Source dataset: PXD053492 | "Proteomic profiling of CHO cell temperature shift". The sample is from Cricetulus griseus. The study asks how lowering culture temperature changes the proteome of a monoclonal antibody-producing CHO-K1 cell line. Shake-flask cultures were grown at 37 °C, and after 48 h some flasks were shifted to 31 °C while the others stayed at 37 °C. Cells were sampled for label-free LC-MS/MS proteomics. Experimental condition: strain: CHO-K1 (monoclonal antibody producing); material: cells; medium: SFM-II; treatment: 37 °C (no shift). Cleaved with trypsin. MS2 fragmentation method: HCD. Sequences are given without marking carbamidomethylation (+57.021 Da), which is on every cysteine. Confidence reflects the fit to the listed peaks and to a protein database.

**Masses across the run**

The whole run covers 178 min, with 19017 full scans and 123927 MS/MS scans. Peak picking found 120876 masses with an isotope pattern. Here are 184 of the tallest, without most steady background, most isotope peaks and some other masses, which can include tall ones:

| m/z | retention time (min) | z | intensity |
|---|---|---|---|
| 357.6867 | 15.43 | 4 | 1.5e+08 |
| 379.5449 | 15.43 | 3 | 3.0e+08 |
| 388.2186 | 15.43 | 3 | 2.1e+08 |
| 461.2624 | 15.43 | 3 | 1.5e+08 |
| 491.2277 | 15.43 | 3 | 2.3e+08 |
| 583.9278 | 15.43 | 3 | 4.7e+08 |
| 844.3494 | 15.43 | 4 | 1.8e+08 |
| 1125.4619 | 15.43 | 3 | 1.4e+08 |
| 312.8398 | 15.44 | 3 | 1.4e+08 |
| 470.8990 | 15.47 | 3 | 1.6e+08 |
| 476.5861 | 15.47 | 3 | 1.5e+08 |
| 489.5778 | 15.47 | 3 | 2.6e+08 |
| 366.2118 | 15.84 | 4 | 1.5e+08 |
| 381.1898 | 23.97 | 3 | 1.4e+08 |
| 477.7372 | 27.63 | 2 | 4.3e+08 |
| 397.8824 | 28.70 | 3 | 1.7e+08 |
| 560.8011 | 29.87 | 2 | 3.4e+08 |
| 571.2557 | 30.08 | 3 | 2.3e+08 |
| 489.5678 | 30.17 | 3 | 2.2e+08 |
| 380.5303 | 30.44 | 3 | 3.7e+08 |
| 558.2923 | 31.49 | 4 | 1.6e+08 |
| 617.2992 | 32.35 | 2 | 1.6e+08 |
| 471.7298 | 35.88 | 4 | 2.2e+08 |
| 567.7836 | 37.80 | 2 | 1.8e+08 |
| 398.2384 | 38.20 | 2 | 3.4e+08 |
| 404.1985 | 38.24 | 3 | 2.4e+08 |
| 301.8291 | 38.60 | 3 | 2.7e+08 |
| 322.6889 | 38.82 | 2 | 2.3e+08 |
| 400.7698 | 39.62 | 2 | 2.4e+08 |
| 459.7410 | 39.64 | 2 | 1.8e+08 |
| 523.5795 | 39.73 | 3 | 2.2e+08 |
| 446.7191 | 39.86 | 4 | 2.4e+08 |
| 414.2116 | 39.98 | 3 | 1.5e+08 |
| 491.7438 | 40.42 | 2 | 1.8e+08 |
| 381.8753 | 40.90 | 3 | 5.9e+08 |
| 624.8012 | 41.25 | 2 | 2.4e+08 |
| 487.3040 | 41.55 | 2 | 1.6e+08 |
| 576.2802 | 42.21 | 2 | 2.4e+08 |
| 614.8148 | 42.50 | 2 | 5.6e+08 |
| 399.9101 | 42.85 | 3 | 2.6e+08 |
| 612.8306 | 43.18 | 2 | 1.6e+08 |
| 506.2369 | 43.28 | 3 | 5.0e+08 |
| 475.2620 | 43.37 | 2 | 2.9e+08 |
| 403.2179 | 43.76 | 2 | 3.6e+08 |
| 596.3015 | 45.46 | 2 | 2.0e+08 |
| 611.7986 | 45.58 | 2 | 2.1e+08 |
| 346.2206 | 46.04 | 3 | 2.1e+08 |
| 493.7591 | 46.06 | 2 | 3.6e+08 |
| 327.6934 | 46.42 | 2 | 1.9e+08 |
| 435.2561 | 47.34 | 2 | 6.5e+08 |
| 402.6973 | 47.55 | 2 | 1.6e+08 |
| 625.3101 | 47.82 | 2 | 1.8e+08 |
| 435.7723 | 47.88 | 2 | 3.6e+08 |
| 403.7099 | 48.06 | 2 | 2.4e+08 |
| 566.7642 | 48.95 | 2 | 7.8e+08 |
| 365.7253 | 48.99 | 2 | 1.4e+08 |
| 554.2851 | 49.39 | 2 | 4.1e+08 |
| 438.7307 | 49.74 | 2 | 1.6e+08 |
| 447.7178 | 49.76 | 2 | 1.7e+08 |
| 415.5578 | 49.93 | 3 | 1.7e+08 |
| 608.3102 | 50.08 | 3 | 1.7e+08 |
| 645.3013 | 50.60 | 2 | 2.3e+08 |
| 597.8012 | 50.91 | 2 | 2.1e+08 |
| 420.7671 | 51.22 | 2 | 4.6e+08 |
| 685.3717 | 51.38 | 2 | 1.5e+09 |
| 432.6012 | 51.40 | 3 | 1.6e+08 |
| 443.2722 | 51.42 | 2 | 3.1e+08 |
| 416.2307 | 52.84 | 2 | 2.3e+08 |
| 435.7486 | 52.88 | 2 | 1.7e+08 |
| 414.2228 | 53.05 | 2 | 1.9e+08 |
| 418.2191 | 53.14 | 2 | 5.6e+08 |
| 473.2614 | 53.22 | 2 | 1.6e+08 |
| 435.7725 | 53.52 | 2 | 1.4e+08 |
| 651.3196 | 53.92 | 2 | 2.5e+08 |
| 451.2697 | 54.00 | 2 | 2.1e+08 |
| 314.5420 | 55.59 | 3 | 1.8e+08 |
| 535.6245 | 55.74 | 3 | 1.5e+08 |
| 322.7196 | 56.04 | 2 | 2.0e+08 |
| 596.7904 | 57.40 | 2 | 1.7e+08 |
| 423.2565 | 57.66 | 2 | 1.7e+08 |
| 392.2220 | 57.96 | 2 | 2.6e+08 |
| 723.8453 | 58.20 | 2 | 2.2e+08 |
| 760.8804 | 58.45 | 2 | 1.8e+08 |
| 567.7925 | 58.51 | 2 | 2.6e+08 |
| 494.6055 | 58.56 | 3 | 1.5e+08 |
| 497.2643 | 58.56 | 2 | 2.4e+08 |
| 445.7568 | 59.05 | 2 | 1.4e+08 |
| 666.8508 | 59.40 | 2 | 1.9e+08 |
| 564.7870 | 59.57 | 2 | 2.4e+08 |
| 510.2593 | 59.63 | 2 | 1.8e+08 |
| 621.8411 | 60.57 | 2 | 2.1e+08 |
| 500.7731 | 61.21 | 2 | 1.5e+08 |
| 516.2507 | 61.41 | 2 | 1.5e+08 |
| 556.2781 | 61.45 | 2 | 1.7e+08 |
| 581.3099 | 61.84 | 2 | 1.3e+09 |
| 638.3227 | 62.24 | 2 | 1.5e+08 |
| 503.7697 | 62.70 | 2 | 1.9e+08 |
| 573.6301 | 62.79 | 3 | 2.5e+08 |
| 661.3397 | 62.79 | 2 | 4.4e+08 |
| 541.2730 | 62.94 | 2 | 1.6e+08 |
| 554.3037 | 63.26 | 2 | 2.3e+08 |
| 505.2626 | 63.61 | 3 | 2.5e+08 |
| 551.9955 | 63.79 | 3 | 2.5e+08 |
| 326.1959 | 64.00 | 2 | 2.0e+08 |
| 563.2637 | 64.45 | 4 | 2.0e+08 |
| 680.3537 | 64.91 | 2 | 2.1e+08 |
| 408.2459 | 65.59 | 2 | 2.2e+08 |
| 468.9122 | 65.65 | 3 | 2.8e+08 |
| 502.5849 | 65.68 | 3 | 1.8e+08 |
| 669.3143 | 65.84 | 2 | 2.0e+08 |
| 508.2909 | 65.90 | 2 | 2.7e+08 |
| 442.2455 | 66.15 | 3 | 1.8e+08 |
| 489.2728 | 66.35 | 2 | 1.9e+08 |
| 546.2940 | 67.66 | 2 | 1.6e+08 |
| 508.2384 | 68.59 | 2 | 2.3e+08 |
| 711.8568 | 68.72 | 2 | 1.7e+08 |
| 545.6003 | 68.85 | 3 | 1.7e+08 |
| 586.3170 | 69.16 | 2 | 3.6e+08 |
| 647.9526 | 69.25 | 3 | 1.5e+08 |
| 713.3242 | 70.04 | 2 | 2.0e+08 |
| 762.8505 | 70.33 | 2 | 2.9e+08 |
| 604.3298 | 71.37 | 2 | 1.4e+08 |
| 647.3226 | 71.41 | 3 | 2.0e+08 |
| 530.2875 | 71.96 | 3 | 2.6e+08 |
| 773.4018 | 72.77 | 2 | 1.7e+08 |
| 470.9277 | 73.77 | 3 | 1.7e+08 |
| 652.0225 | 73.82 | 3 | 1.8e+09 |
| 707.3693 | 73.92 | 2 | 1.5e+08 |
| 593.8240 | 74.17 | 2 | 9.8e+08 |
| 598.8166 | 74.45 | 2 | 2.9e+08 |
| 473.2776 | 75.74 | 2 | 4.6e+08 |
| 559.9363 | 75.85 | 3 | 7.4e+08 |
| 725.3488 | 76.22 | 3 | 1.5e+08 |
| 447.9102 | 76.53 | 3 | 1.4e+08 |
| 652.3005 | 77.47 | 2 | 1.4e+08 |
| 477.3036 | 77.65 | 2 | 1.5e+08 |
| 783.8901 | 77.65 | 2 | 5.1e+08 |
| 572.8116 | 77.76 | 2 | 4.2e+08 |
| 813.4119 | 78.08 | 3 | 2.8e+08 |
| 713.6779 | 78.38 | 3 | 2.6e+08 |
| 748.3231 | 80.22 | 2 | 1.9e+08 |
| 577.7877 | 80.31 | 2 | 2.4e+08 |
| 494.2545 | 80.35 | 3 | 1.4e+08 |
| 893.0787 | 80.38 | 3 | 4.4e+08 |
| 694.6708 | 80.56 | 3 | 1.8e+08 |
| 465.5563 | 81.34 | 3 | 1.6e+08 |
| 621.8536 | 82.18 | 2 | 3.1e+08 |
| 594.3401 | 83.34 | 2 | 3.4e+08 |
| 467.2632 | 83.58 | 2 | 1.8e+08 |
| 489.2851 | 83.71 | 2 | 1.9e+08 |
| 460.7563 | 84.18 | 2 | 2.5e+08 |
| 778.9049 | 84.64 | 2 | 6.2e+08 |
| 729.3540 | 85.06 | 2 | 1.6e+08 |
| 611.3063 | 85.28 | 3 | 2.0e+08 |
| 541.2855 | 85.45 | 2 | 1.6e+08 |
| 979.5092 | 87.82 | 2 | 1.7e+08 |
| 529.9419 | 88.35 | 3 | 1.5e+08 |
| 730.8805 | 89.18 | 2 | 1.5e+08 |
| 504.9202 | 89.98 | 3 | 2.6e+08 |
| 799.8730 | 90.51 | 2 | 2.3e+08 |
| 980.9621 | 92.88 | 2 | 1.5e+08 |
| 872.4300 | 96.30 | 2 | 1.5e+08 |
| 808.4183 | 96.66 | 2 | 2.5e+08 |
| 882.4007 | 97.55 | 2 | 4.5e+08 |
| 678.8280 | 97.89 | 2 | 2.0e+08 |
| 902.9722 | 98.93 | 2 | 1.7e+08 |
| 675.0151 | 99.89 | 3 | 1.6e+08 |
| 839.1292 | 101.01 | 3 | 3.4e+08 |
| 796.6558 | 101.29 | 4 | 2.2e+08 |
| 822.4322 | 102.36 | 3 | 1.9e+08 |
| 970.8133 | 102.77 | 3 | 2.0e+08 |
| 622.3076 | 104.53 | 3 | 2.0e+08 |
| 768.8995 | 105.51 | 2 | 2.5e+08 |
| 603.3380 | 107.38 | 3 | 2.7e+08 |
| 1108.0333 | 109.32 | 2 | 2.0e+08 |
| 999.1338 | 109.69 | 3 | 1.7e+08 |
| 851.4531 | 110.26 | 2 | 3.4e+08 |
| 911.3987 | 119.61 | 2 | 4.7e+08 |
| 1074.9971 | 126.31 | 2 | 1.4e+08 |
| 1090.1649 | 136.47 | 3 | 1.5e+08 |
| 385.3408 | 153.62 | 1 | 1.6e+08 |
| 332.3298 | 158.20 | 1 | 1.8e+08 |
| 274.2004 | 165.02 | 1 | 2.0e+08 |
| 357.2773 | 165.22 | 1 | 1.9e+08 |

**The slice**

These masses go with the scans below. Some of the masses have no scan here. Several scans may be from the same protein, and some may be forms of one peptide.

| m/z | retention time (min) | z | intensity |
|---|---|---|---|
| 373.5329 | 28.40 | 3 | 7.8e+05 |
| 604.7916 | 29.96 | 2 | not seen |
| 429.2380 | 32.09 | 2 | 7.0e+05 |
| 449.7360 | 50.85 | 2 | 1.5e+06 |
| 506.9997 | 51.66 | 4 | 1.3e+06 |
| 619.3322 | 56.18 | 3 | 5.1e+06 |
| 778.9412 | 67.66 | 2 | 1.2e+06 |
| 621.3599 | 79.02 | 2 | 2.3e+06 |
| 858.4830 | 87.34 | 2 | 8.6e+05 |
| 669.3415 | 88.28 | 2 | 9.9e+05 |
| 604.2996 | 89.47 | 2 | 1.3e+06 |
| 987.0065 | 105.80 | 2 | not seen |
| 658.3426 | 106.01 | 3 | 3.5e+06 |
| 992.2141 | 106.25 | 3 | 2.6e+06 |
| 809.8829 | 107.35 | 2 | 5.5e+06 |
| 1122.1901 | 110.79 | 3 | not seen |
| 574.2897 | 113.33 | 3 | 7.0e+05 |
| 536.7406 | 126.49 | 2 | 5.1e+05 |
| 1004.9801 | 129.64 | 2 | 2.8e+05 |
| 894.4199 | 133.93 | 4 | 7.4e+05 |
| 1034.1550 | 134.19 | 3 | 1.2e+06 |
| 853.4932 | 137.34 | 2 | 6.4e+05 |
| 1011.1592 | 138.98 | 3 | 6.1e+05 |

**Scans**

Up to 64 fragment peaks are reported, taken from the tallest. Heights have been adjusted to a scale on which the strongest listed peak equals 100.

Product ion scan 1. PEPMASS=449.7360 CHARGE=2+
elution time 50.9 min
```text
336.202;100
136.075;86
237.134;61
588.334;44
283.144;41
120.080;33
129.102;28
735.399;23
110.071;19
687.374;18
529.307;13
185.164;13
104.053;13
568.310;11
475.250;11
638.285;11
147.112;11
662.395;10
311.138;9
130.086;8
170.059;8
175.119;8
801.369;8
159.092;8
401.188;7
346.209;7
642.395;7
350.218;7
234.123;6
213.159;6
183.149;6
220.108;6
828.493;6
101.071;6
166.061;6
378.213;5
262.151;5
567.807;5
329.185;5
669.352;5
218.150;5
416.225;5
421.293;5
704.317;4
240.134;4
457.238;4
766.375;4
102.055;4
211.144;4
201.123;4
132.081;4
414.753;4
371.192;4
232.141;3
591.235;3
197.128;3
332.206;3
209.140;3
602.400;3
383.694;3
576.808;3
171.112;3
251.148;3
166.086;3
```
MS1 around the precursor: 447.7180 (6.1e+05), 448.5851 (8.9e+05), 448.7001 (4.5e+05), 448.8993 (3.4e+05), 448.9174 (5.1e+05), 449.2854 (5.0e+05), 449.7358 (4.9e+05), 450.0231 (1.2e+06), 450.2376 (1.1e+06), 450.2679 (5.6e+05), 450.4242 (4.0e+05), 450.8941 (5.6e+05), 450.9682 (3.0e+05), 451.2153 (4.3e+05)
Proposed sequence: YFLEQAK
Conf.: confident
From: Probable ATP-dependent RNA helicase DDX52 (Ddx52, A0A8C2QLX9)
Identified fragments: y1 147.11, y2 218.15, y3 346.21, y4 475.25, y5 588.33, y6 735.40, b2 311.14, y1-18 129.10, y1-17 130.09, y2-17 201.12, y3-17 329.19, y4-18 457.24, a2 283.14, int. LEQ 371.19, Q immonium 101.07, E immonium 102.06, F immonium 120.08, Y immonium 136.08

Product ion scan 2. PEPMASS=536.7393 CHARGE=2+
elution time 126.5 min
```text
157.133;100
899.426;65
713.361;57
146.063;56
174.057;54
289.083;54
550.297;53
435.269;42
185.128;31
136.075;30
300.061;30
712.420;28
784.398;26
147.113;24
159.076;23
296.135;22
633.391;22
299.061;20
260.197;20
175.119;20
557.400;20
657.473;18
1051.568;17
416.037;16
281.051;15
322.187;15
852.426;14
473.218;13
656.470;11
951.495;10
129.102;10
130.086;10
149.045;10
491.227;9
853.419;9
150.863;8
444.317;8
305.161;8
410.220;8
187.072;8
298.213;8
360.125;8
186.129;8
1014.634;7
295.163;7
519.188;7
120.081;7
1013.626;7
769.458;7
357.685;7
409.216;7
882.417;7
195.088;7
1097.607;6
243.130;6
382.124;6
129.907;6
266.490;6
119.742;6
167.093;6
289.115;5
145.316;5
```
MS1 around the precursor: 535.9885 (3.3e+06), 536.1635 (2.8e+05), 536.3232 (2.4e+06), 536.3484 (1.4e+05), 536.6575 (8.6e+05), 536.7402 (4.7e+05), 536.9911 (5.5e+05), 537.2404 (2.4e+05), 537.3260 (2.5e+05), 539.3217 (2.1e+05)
Proposed sequence: [+42.0106]-MDAYDLFR
Conf.: confident
From: Probable ATP-dependent RNA helicase DDX52 (Ddx52, A0A8C2QLX9)
Identified fragments: y1 175.12, y2 322.19, y3 435.27, y4 550.30, y5 713.36, y6 784.40, y7 899.43, b1 174.06, b2 289.08, b3 360.13, y2-17 305.16, a1 146.06, int. DA-28 159.08, int. DA 187.07, F immonium 120.08, Y immonium 136.08
Looks chimeric with: ALTGHLEEVVLALLK/3 at m/z 535.99, with y1 147.11, b2 185.13, y2 260.20, y4 444.32, y5 557.40, y6 656.47, y9 1013.63

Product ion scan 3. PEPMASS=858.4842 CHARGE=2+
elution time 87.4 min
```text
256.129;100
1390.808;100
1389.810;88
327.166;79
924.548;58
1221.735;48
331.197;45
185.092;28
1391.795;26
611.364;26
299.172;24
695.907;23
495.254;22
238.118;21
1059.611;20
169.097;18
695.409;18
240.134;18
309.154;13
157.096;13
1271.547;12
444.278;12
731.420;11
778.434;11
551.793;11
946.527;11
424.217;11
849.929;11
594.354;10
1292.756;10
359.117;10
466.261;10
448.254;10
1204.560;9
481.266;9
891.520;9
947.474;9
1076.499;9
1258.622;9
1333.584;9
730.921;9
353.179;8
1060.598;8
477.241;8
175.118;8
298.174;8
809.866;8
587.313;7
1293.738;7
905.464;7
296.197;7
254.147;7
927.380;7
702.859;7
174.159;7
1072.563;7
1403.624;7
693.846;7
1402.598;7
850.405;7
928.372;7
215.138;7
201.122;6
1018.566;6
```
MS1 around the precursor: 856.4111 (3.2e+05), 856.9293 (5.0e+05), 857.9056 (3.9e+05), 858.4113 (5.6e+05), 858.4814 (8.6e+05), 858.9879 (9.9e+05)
Proposed sequence: SPAAPAPSLPAAAAVLPSK
Conf.: fairly confident
From: Reticulon (Rtn4, A0A8C2M971)
Identified fragments: y3 331.20, y4 444.28, y10 924.55, y13(2+) 611.36, y14 1292.76, y15 1389.81, y15(2+) 695.41, y16(2+) 730.92, b2 185.09, b3 256.13, b4 327.17, b5 424.22, b6 495.25, b3-18 238.12, b4-18 309.15, b6-18 477.24, a2 157.10, a4 299.17, int. PA 169.10, int. SL 201.12, int. PAA 240.13, int. PSL 298.17, int. PAPS 353.18, y15(2+)+i 695.91, y16(2+)+i 731.42, y15+i 1390.81

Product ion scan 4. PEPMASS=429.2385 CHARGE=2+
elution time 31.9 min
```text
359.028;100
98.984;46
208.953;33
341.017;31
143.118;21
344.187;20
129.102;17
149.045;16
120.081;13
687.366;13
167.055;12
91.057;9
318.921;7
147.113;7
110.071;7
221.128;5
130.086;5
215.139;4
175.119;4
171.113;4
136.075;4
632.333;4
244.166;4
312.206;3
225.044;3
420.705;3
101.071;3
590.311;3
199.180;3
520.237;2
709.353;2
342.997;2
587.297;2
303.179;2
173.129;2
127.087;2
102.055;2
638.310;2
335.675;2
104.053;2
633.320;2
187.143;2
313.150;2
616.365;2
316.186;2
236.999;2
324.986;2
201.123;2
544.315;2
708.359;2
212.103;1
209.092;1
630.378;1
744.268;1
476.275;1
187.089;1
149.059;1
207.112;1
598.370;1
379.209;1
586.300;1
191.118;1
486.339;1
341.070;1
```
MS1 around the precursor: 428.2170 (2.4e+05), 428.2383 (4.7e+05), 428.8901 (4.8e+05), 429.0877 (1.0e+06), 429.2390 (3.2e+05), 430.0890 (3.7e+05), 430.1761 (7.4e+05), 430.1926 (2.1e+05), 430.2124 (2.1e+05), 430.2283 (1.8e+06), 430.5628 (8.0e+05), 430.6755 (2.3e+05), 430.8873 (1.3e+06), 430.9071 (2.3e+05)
Proposed sequence: GIPNTVEK
Conf.: fairly confident
From: Fanconi anemia group I protein isoform X1 (Fanci, A0A8C2MN62)
Identified fragments: y1 147.11, y4 476.28, y5 590.31, y6 687.37, y6(2+) 344.19, b2 171.11, y1-18 129.10, y1-17 130.09, y6-17(2+) 335.68, a2 143.12, E immonium 102.06

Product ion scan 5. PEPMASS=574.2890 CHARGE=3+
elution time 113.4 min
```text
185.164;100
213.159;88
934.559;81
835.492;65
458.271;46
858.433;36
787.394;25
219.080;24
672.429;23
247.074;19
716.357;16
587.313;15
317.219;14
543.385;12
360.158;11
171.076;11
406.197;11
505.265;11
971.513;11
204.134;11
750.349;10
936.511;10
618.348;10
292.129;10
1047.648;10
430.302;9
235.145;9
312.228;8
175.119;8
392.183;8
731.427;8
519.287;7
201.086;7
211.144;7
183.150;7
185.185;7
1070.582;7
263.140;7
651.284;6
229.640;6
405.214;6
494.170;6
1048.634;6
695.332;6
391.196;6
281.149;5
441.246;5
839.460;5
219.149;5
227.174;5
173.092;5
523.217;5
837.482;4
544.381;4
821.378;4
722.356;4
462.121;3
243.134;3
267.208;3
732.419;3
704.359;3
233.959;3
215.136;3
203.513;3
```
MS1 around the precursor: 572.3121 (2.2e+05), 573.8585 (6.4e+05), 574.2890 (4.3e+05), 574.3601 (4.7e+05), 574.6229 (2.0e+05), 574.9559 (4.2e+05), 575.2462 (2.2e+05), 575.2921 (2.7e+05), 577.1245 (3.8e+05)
Proposed sequence: DMLYQVLAAEEPSVR
Conf.: confident
From: Sepiapterin reductase (Spr, A0A8C2LYB3)
Identified fragments: y1 175.12, y4 458.27, y4(2+) 229.64, y5 587.31, y6 716.36, y7 787.39, y8 858.43, y9 971.51, y10 1070.58, b2 247.07, b3 360.16, b4 523.22, b5 651.28, b6 750.35, y4-17 441.25, a2 219.08, a6 722.36, int. YQV 391.20, int. LYQ 405.21
Looks chimeric with: VLVYELLLGK/2 at m/z 573.86, with y2 204.13, b2 213.16, b3 312.23, y3 317.22, y4 430.30, y5 543.39, y6 672.43, y7 835.49, y8 934.56, y9 1047.65

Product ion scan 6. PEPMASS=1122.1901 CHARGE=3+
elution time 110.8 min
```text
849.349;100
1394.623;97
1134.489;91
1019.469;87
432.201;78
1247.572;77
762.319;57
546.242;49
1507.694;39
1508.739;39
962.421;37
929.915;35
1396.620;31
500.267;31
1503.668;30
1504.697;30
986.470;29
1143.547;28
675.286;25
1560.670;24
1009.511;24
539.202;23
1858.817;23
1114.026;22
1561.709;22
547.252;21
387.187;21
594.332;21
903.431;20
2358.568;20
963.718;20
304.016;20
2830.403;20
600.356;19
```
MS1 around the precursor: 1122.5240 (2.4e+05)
Proposed sequence: LVSEAVGKDEDSASDGPAEIFLDGLSSENPCR
Conf.: fairly confident
From: Tetratricopeptide repeat protein 4 (I79_000996, G3GTL1)
Identified fragments: y3 432.20, y4 546.24, y5 675.29, y6 762.32, y7 849.35, y8 962.42, y9 1019.47, y10 1134.49, y11 1247.57, y12 1394.62, y13 1507.69, b5 500.27, b11 1143.55, b15 1503.67, int. VSEA 387.19

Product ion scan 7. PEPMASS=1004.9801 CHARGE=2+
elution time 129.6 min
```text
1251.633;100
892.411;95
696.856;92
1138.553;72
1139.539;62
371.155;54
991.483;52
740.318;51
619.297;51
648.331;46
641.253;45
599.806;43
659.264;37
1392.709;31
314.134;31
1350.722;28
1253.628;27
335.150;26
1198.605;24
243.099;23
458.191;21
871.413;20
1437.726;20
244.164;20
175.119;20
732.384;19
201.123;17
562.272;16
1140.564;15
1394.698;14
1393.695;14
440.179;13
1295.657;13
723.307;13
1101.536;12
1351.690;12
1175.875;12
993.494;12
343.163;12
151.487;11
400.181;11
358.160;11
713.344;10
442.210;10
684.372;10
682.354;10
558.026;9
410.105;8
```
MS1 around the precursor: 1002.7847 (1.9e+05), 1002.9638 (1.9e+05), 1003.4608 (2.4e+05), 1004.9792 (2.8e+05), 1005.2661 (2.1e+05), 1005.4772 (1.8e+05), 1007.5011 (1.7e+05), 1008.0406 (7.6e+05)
Proposed sequence: [+42.0106]-AEAGSNSVLFVCLGNICR
Conf.: confident
From: Low molecular weight phosphotyrosine protein phosphatase (Acp1, A0A8C2LH05)
Identified fragments: y1 175.12, y2 335.15, y4 562.27, y5 619.30, y6 732.38, y7 892.41, y8 991.48, y9 1138.55, y10 1251.63, y11 1350.72, y12 1437.73, b2 243.10, b3 314.13, b4 371.16, b5 458.19, b7 659.26, b9 871.41, b5-18 440.18, b7-18 641.25, b8-18 740.32, a4 343.16

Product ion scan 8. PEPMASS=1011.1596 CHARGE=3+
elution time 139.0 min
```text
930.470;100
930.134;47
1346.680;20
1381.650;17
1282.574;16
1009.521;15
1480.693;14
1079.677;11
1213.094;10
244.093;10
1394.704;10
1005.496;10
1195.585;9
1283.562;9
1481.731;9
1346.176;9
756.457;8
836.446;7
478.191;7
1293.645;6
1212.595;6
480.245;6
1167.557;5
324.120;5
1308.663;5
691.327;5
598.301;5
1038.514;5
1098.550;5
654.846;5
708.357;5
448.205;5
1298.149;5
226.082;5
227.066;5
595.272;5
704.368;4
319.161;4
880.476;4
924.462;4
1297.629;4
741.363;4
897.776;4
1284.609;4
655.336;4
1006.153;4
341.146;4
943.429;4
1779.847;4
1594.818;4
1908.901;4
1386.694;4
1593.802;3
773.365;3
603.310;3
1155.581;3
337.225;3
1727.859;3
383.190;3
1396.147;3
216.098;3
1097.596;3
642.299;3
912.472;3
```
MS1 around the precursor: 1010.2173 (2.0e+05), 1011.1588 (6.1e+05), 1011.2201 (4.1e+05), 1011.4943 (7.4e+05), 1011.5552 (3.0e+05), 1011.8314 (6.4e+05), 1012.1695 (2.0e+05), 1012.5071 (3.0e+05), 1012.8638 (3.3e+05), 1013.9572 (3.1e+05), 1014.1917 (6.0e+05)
Proposed sequence: QDPPGIDLTSVEWLVVDESDKLFEDGK
Conf.: confident
From: Probable ATP-dependent RNA helicase DDX52 (Ddx52, A0A8C2QLX9)
Identified fragments: y3 319.16, y4 448.21, y5 595.27, y6 708.36, y7 836.45, y9 1038.51, y10 1167.56, y11 1282.57, y12 1381.65, y12(2+) 691.33, y14 1593.80, y16 1908.90, y19(2+) 1098.55, y21(2+) 1212.60, y24(2+) 1346.18, y25(2+) 1394.70, y25(3+) 930.13, b2 244.09, b3 341.15, b2-18 226.08, b2-17 227.07, b3-17 324.12, b5-17 478.19, a2 216.10, precursor-17(3+) 1005.50, int. PGID 383.19, int. PPGID 480.25, y25(3+)+i 930.47, y21(2+)+i 1213.09, y24(2+)+i 1346.68, y14+i 1594.82

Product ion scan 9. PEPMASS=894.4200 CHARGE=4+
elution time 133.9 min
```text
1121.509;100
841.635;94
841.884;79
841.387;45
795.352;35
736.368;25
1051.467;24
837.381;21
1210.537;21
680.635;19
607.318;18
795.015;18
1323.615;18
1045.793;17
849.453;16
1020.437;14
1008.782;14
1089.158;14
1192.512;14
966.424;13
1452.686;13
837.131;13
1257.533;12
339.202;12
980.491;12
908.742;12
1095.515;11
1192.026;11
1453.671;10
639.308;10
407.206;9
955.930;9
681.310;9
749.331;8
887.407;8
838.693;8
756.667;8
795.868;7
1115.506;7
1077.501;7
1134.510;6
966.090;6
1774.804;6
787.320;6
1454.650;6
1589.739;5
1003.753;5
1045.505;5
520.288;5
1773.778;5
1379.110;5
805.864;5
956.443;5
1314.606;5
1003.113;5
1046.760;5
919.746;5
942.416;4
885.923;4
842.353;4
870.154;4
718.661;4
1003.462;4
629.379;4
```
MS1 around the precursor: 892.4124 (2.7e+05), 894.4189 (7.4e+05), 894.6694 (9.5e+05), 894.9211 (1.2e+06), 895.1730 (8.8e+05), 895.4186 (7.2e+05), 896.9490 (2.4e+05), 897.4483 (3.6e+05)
Proposed sequence: VIPLQQGDEREEEEGLYHELDDMLESITMR
Conf.: confident
From: Fanconi anemia group I protein isoform X1 (Fanci, A0A8C2MN62)
Identified fragments: y3 407.21, y4 520.29, y5 607.32, y6 736.37, y7 849.45, y9 1095.52, y10 1210.54, y11 1323.62, y12 1452.69, y13 1589.74, y22(3+) 908.74, y24(3+) 966.09, y25(3+) 1008.78, y26(3+) 1051.47, y27(3+) 1089.16, y28(3+) 1121.51, y28(4+) 841.39, b9 980.49, y9-18 1077.50, y10-18 1192.51, int. PLQ 339.20, int. PLQQGD 639.31, y28(4+)+i 841.64, y28(4+)+2i 841.88, y24(3+)+i 966.42

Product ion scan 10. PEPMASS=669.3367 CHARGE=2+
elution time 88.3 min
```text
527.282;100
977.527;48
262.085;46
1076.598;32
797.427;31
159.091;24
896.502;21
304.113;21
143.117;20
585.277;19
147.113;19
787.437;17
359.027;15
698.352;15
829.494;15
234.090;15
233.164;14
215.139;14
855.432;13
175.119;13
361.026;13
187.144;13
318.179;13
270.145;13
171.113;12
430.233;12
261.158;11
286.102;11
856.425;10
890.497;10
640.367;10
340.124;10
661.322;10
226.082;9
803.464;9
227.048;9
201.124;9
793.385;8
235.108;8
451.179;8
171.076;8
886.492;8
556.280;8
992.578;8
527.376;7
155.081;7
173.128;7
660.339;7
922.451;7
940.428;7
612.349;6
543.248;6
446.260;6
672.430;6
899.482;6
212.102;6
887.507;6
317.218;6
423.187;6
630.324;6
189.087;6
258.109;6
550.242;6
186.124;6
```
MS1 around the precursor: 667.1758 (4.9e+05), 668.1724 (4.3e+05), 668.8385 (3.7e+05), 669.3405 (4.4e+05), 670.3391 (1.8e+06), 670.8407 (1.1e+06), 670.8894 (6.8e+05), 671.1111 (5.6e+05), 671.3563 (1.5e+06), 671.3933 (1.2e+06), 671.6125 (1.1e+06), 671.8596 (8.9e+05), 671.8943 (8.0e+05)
Proposed sequence: TCVSSMILEVAK
Conf.: fairly confident
From: Fanconi anemia group I protein isoform X1 (Fanci, A0A8C2MN62)
Identified fragments: y1 147.11, y3 317.22, y4 446.26, y6 672.43, y7 803.46, y8 890.50, y9 977.53, y10 1076.60, b2 262.09, y2-17 201.12, a2 234.09, precursor-18(2+) 660.34

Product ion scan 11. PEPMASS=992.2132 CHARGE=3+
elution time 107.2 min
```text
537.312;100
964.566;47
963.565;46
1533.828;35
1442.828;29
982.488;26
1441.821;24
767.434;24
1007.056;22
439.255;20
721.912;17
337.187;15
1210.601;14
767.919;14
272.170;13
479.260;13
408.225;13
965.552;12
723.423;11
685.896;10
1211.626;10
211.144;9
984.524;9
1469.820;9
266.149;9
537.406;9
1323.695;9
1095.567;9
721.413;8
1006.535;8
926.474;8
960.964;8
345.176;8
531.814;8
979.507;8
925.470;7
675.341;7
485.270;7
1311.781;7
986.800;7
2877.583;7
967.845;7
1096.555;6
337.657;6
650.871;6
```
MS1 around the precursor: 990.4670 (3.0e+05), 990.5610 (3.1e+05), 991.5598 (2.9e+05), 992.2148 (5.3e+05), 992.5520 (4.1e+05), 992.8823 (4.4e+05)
Proposed sequence: KPAAGLSAAPVPPAAAAPLLDLGSDSVPPAPR
Conf.: fairly confident
From: Reticulon (Rtn4, A0A8C2M971)
Identified fragments: y2 272.17, y5 537.31, y7 723.42, y9 925.47, y10 982.49, y11 1095.57, y12 1210.60, y13 1323.70, y15 1533.83, y21(2+) 1006.54, b9 767.43, b11 963.57, b16(2+) 685.90, b17 1441.82, b17(2+) 721.41, b5-17 408.23, int. PL 211.14, int. PPA 266.15, int. PPAA 337.19, int. PLLD 439.26, int. PPAAAA 479.26, y9+i 926.47, b11+i 964.57, b17+i 1442.83

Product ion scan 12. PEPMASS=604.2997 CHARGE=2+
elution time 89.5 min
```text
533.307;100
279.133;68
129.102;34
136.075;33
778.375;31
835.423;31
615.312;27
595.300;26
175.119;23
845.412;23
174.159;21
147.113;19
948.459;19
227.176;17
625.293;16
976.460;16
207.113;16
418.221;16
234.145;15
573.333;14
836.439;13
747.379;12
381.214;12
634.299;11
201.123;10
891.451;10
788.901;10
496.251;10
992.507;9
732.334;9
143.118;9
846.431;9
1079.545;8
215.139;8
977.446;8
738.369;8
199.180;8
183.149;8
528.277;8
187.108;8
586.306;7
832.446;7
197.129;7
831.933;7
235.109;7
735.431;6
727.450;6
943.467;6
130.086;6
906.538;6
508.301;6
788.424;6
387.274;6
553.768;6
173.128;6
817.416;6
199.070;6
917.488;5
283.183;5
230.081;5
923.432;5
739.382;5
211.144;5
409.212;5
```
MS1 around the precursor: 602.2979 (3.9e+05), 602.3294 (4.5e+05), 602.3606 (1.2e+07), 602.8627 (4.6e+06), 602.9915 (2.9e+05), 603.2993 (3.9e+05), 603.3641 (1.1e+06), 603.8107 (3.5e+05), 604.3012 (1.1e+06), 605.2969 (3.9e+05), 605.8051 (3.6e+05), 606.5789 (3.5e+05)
Proposed sequence: QSTLYSFFSK
Conf.: confident
From: DNA mismatch repair protein (Msh6, A0A9J7JJD7)
Identified fragments: y1 147.11, y2 234.15, y3 381.21, y4 528.28, y5 615.31, y6 778.38, y7 891.45, y8 992.51, y9 1079.55, y1-18 129.10, y1-17 130.09, b2-17 199.07, precursor-18(2+) 595.30, Y immonium 136.08

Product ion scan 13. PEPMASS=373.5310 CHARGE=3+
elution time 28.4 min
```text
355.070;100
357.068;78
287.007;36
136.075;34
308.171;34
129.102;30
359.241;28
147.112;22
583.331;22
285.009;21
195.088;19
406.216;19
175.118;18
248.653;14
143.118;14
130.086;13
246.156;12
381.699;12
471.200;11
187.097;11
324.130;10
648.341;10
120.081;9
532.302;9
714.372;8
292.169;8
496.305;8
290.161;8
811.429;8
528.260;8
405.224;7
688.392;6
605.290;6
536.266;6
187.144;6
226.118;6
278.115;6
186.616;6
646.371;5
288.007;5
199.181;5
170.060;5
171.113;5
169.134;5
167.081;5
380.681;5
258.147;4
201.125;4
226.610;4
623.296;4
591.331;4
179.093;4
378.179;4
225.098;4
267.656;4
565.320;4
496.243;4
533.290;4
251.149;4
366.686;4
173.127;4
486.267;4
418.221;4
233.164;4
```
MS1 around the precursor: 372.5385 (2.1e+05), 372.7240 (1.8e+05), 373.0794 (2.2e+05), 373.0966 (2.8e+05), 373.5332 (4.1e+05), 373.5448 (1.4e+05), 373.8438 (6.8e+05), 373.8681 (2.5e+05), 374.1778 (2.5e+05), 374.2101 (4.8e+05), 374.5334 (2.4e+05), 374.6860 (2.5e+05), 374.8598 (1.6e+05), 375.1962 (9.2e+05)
Proposed sequence: HGIPMSHIAR
Conf.: fairly confident
From: Low molecular weight phosphotyrosine protein phosphatase (Acp1, A0A8C2LH05)
Identified fragments: y1 175.12, y2 246.16, y3 359.24, y4(2+) 248.65, y5 583.33, y5(2+) 292.17, y6 714.37, y7 811.43, y7(2+) 406.22, b2 195.09, b3 308.17, b4 405.22, b5 536.27, b6 623.30, b7(2+) 380.68, y5-18 565.32, b3-18 290.16, b6-18 605.29

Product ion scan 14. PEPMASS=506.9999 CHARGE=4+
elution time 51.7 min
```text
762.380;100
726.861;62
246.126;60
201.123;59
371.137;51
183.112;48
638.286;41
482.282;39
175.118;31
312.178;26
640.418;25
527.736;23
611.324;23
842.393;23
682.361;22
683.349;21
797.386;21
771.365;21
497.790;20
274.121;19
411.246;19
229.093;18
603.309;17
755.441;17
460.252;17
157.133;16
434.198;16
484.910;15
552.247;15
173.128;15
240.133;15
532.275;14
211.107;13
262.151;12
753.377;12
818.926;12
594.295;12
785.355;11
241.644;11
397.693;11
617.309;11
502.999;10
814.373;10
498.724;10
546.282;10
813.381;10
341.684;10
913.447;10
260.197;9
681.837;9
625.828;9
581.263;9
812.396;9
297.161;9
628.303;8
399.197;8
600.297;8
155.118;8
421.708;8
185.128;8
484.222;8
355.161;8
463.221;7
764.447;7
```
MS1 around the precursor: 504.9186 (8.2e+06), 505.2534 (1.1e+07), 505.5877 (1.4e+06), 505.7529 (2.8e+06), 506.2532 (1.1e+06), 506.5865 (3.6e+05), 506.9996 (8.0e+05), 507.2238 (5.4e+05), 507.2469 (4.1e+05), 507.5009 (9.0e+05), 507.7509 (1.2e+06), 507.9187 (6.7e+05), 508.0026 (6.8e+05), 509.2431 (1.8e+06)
Proposed sequence: EVCLASDRPTVDAEAVHR
Conf.: confident
From: DNA mismatch repair protein (Msh6, A0A9J7JJD7)
Identified fragments: y1 175.12, y2 312.18, y3 411.25, y4 482.28, y4(2+) 241.64, y5 611.32, y6 682.36, y6(2+) 341.68, y7 797.39, y7(2+) 399.20, y11(2+) 625.83, y12(2+) 683.35, y13(2+) 726.86, y13(3+) 484.91, y14(2+) 762.38, y15(2+) 818.93, y15(3+) 546.28, y5-17 594.30, y5-18(2+) 297.16, y14-18(2+) 753.38, b2-18 211.11, b3-18 371.14, b4-18 484.22, a2 201.12, int. LA-28 157.13, int. LA 185.13, int. CL-28 246.13, int. CL 274.12

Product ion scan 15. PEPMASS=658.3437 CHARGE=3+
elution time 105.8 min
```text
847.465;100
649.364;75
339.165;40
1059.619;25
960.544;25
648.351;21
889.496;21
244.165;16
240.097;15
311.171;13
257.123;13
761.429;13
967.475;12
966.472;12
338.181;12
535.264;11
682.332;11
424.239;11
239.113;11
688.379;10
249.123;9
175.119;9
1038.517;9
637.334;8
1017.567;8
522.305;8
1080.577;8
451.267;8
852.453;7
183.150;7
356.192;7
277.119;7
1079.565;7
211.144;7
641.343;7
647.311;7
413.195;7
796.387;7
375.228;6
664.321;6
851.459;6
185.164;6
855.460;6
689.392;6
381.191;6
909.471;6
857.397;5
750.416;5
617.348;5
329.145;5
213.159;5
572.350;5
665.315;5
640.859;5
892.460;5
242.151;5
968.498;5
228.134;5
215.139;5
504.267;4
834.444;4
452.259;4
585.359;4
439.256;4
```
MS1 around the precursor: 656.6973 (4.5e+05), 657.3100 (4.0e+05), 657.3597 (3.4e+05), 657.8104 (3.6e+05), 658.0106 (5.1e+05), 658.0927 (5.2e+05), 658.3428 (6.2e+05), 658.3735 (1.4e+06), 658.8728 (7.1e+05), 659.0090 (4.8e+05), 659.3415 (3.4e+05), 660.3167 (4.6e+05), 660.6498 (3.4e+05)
Proposed sequence: AAADLGTEAGVQQLLCTVR
Conf.: fairly confident
From: Sepiapterin reductase (Spr, A0A8C2LYB3)
Identified fragments: y1 175.12, y3 375.23, y4 535.26, y5 648.35, y6 761.43, y7 889.50, y8 1017.57, b4 329.15, b10 857.40
Looks chimeric with: QHFPATPLLDYALEVEK/3 at m/z 657.68, with b3 413.20, y4 504.27, y5 617.35, b6 682.33, b8 892.46, y8 966.47, y9 1079.57

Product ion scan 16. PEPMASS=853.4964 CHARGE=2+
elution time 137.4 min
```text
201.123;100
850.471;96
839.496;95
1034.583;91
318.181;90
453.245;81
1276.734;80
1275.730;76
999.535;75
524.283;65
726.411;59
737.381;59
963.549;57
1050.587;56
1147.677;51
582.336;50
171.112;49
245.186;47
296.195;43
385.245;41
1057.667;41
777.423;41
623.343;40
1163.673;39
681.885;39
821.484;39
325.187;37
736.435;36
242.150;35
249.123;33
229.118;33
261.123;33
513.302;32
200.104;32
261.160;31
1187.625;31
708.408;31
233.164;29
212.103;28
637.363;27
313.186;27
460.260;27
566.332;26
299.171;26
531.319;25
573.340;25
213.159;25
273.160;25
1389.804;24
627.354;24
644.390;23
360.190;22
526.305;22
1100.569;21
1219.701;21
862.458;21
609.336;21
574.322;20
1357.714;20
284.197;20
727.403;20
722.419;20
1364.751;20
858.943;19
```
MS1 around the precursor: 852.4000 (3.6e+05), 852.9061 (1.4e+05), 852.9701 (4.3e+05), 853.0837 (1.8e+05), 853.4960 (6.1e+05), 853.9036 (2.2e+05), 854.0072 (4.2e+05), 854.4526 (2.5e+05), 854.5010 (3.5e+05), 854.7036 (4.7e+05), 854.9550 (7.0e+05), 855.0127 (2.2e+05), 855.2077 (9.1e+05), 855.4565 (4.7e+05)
Proposed sequence: unidentified

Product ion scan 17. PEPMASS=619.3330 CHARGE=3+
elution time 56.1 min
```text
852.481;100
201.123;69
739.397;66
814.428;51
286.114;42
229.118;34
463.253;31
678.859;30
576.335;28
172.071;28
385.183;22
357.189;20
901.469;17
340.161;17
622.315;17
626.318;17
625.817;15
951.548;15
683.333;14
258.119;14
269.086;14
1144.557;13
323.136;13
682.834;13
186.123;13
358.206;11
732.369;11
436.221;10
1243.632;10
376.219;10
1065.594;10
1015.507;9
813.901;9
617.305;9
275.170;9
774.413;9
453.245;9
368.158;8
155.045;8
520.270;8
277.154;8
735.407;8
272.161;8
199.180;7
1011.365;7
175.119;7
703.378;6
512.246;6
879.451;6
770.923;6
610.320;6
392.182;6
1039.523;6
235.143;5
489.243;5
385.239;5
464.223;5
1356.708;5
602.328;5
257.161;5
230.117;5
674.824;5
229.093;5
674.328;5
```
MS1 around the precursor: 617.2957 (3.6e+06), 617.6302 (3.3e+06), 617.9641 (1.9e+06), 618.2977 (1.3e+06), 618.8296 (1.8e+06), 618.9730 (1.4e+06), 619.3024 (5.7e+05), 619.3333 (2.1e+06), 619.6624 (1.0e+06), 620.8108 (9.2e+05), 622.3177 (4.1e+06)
Proposed sequence: VESAILVENPKDEGTVR
Conf.: fairly confident
From: Reticulon (Rtn4, A0A8C2M971)
Identified fragments: y1 175.12, y8 901.47, y9 1015.51, y10 1144.56, y11 1243.63, y11(2+) 622.32, y12 1356.71, y12(2+) 678.86, y13(2+) 735.41, y14(2+) 770.92, y15(2+) 814.43, b2 229.12, y2-17 257.16, y3-17 358.21, b14-18(2+) 732.37, a2 201.12, int. SAI 272.16
Looks chimeric with: GNNVLYISTQK/2 at m/z 618.83, with b2 172.07, y2 275.17, b3 286.11, y3 376.22, b4 385.18, y4 463.25, y5 576.34, y6 739.40, b7 774.41, y7 852.48, y8 951.55, y9 1065.59

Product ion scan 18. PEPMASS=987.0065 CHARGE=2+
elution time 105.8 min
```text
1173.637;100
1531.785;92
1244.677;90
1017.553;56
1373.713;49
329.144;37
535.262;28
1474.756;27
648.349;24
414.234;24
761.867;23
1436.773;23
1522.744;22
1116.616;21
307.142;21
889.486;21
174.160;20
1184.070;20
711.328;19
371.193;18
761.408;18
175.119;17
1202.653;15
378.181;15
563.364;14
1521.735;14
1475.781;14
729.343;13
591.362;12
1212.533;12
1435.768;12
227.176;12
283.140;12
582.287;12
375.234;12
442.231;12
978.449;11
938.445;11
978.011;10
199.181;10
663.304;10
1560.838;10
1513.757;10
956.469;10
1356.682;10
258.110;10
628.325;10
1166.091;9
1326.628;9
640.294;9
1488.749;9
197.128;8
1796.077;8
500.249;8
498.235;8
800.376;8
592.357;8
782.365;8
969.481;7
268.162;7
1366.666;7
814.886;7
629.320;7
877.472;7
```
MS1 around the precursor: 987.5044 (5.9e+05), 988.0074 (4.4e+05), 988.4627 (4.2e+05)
The same neutral mass as scan 15, in a different charge state and at about the same time. Shared peaks include scan 15's b4, y1, y3, y4, y5, y7 and y8.
Proposed sequence: AAADLGTEAGVQQLLCTVR
Conf.: confident
From: Sepiapterin reductase (Spr, A0A8C2LYB3)
Identified fragments: y1 175.12, y3 375.23, y4 535.26, y5 648.35, y7 889.49, y8 1017.55, y9 1116.62, y10 1173.64, y11 1244.68, y12 1373.71, y13 1474.76, y14 1531.79, b4 329.14, b5 442.23, b8 729.34, b9 800.38, b11 956.47, y12-17 1356.68, y14-18 1513.76, b7-18 582.29, b8-18 711.33, b9-18 782.37, b11-18 938.45, a5 414.23, precursor-18(2+) 978.01, int. LL-28 199.18, int. LL 227.18, int. AAD 258.11, int. AADL 371.19

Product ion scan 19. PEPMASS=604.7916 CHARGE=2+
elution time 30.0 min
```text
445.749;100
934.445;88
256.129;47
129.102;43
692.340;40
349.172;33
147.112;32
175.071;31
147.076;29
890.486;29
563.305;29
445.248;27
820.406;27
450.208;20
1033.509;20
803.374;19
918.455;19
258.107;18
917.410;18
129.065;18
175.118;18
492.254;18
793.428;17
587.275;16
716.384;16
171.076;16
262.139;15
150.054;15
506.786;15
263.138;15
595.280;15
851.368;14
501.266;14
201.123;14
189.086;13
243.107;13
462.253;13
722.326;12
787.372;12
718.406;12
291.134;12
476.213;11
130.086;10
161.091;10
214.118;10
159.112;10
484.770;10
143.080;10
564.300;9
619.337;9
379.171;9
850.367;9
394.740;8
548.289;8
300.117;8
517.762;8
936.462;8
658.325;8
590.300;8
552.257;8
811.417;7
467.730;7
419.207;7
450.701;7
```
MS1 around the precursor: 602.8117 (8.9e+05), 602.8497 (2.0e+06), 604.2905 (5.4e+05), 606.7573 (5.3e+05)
Proposed sequence: SSVNQETLSDK with an M+1 precursor
Conf.: confident
From: Fanconi anemia group I protein isoform X1 (Fanci, A0A8C2MN62)
Identified fragments: y1 147.11, y2 262.14, y3 349.17, y4 462.25, y5 563.31, y6 692.34, y7 820.41, y8 934.45, y8(2+) 467.73, y9 1033.51, b2 175.07, y1-18 129.10, y1-17 130.09, y7-17 803.37, y8-17 917.41, y10-17(2+) 552.26, b3-18 256.13, a2 147.08, precursor-18(2+) 595.28, int. LS 201.12, int. VN 214.12, int. NQ 243.11, int. QE 258.11

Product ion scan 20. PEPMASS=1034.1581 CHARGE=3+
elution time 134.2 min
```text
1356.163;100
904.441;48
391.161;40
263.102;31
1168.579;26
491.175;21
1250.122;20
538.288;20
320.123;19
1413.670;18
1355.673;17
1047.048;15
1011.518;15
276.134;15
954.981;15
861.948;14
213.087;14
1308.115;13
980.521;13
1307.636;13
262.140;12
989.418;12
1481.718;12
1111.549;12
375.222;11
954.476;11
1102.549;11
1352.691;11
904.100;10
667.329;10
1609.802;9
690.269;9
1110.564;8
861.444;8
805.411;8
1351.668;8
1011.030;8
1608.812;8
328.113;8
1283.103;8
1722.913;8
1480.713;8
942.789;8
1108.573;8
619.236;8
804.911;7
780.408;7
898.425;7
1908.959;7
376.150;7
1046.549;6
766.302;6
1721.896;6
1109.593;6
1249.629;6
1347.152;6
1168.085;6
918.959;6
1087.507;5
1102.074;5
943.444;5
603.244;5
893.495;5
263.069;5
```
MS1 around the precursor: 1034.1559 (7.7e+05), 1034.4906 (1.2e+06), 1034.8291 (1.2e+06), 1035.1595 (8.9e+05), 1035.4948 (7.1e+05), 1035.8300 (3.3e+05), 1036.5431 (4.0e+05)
Proposed sequence: AGFDPDYDQALADIKENEQSLLEYLDK
Conf.: confident
From: DNA mismatch repair protein (Msh6, A0A9J7JJD7)
Identified fragments: y2 262.14, y3 375.22, y4 538.29, y5 667.33, y6 780.41, y7 893.50, y8 980.52, y9 1108.57, y11 1351.67, y12 1480.71, y13 1608.81, y13(2+) 804.91, y14 1721.90, y14(2+) 861.44, y15(2+) 918.96, y16(2+) 954.48, y17(2+) 1011.03, y18(2+) 1046.55, y19(2+) 1110.56, y20(2+) 1168.09, y21(2+) 1249.63, y23(2+) 1355.67, b3 276.13, b4 391.16, b6 603.24, b7 766.30, y19-17(2+) 1102.07, y23-17(2+) 1347.15, int. GFD 320.12, int. DPD 328.11, int. PDY 376.15, int. DPDY 491.18, int. PDYDQ 619.24, int. PDYDQA 690.27, y13(2+)+i 805.41, y14(2+)+i 861.95, y16(2+)+i 954.98, y18(2+)+i 1047.05, y12+i 1481.72, y13+i 1609.80, y14+i 1722.91

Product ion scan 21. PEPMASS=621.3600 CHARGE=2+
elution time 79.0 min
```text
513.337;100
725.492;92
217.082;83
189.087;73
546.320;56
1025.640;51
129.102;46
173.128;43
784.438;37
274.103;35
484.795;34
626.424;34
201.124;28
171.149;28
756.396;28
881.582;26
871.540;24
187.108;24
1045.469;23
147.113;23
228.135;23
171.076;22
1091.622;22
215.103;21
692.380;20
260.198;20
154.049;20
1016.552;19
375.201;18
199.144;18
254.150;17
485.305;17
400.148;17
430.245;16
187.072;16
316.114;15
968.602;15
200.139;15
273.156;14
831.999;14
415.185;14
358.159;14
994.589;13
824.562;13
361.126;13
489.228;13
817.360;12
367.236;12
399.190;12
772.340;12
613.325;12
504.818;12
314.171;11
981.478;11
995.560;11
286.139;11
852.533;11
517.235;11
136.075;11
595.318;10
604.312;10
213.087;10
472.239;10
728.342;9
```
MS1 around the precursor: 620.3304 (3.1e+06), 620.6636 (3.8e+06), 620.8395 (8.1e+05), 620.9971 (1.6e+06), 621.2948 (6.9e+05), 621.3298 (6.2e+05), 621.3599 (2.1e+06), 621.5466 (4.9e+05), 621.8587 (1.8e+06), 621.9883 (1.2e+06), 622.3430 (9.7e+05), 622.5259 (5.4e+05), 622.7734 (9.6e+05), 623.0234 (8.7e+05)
Proposed sequence: SEGSGVVLPGVLK
Conf.: confident
From: DNA mismatch repair protein (Msh6, A0A9J7JJD7)
Identified fragments: y1 147.11, y2 260.20, y5 513.34, y6 626.42, y7 725.49, y8 824.56, y9 881.58, y11 1025.64, b2 217.08, b3 274.10, y1-18 129.10, b5-18 400.15, a2 189.09, int. PGV 254.15, int. VLPG 367.24

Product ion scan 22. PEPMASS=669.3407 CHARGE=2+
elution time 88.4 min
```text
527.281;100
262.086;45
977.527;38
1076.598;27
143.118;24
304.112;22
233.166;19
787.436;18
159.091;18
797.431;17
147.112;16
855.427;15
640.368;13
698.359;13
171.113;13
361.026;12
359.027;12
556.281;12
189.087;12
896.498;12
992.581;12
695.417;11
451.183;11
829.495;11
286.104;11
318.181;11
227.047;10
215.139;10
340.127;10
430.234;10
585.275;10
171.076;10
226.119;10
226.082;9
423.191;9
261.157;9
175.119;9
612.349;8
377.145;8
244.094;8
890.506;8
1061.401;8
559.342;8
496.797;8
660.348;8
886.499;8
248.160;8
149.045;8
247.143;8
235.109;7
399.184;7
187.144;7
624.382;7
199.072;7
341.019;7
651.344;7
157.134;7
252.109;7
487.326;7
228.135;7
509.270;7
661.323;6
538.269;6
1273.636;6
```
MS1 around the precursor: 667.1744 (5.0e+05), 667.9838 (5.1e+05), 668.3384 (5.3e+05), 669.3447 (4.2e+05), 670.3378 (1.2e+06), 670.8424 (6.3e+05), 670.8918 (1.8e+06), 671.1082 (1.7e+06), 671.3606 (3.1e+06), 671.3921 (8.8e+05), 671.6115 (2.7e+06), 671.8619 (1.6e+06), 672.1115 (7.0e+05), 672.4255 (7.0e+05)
Proposed sequence: STDFVFIPPEGK with an M+1 precursor
Conf.: fairly confident
From: Telomere-associated protein RIF1 (Rif1, A0A9J7G6T6)
Identified fragments: y1 147.11, y4 430.23, y5 527.28, y6 640.37, y7 787.44, y8 886.50, b2 189.09, b3 304.11, b4 451.18, y5-18 509.27, b2-18 171.08, b3-18 286.10

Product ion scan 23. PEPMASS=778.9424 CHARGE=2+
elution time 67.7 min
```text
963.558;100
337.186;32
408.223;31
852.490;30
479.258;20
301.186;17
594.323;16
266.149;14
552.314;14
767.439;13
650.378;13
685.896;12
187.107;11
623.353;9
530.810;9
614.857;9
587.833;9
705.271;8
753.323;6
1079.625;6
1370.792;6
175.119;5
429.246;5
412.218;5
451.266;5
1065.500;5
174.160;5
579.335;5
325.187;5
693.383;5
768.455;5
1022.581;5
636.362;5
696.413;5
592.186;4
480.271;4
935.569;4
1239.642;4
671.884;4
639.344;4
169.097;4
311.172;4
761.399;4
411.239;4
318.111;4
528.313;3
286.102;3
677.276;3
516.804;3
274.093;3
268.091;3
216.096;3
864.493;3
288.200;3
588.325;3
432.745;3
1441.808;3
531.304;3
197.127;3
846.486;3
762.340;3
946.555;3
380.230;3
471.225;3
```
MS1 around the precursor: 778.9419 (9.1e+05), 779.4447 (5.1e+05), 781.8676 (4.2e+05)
Against scan 11, the neutral mass is about 1417.75 Da lighter. Shared peaks include that scan's b9, b11, b16(2+) and b17.
Proposed sequence: KPAAGLSAAPVPPAAAAP
Conf.: confident
From: Reticulon (Rtn4, A0A8C2M971)
Identified fragments: y2 187.11, y7 594.32, y8 693.38, b8 696.41, b9 767.44, b10 864.49, b10(2+) 432.75, b11 963.56, b12(2+) 530.81, b13(2+) 579.34, b14(2+) 614.86, b15(2+) 650.38, b16 1370.79, b16(2+) 685.90, b17 1441.81, y2-18 169.10, y4-18 311.17, b5-17 408.22, b10-18 846.49, a11 935.57, int. PV 197.13, int. PPA 266.15, int. PPAA 337.19, int. PPAAAA 479.26

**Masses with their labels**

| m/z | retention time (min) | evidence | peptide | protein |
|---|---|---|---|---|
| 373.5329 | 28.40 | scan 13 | HGIPMSHIAR | Acp1 |
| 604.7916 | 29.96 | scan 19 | SSVNQETLSDK with an M+1 precursor | Fanci |
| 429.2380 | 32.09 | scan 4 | GIPNTVEK | Fanci |
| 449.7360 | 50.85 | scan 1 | YFLEQAK | Ddx52 |
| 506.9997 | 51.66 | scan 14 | EVCLASDRPTVDAEAVHR | Msh6 |
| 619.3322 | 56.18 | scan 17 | VESAILVENPKDEGTVR | Rtn4 |
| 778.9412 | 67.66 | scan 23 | KPAAGLSAAPVPPAAAAP | Rtn4 |
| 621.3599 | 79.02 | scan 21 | SEGSGVVLPGVLK | Msh6 |
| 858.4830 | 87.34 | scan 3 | SPAAPAPSLPAAAAVLPSK | Rtn4 |
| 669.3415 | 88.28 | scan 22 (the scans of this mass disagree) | STDFVFIPPEGK with an M+1 precursor | Rif1 |
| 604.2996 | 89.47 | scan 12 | QSTLYSFFSK | Msh6 |
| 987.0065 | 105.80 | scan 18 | AAADLGTEAGVQQLLCTVR | Spr |
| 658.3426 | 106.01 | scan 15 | AAADLGTEAGVQQLLCTVR | Spr |
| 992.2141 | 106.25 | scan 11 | KPAAGLSAAPVPPAAAAPLLDLGSDSVPPAPR | Rtn4 |
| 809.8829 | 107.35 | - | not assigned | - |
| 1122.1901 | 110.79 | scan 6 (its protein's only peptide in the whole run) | LVSEAVGKDEDSASDGPAEIFLDGLSSENPCR | Tetratricopeptide repeat protein 4 (G3GTL1) (rests on one peptide) |
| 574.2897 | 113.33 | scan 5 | DMLYQVLAAEEPSVR | Spr |
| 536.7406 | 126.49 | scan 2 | [+42.0106]-MDAYDLFR | Ddx52 |
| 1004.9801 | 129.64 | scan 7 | [+42.0106]-AEAGSNSVLFVCLGNICR | Acp1 |
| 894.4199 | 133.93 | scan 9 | VIPLQQGDEREEEEGLYHELDDMLESITMR | Fanci |
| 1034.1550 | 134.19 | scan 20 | AGFDPDYDQALADIKENEQSLLEYLDK | Msh6 |
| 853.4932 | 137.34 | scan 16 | not assigned | - |
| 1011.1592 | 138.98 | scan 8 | QDPPGIDLTSVEWLVVDESDKLFEDGK | Ddx52 |

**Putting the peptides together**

- Scans 1, 2 and 8: 3 peptides of Probable ATP-dependent RNA helicase DDX52 (Ddx52, A0A8C2QLX9). These scans cover residues 1-8, 304-330 and 574-580 of its 599 residues.
- Scans 3, 11, 17 and 23: 4 peptides of Reticulon (Rtn4, A0A8C2M971). These scans cover residues 62-93, 113-131 and 300-316 of its 1172 residues.
- Scans 4, 9, 10 and 19: 4 peptides of Fanconi anemia group I protein isoform X1 (Fanci, A0A8C2MN62). These scans cover residues 358-369, 681-710, 1105-1115 and 1190-1197 of its 1330 residues.
- Scans 5, 15 and 18: 2 peptides of Sepiapterin reductase (Spr, A0A8C2LYB3). These scans cover residues 67-85 and 179-193 of its 265 residues.
- Scans 7 and 13: 2 peptides of Low molecular weight phosphotyrosine protein phosphatase (Acp1, A0A8C2LH05). These scans cover residues 2-19 and 67-76 of its 158 residues.
- Scans 12, 14, 20 and 21: 4 peptides of DNA mismatch repair protein (Msh6, A0A9J7JJD7). These scans cover residues 4-13, 645-657, 928-954 and 1333-1350 of its 1358 residues.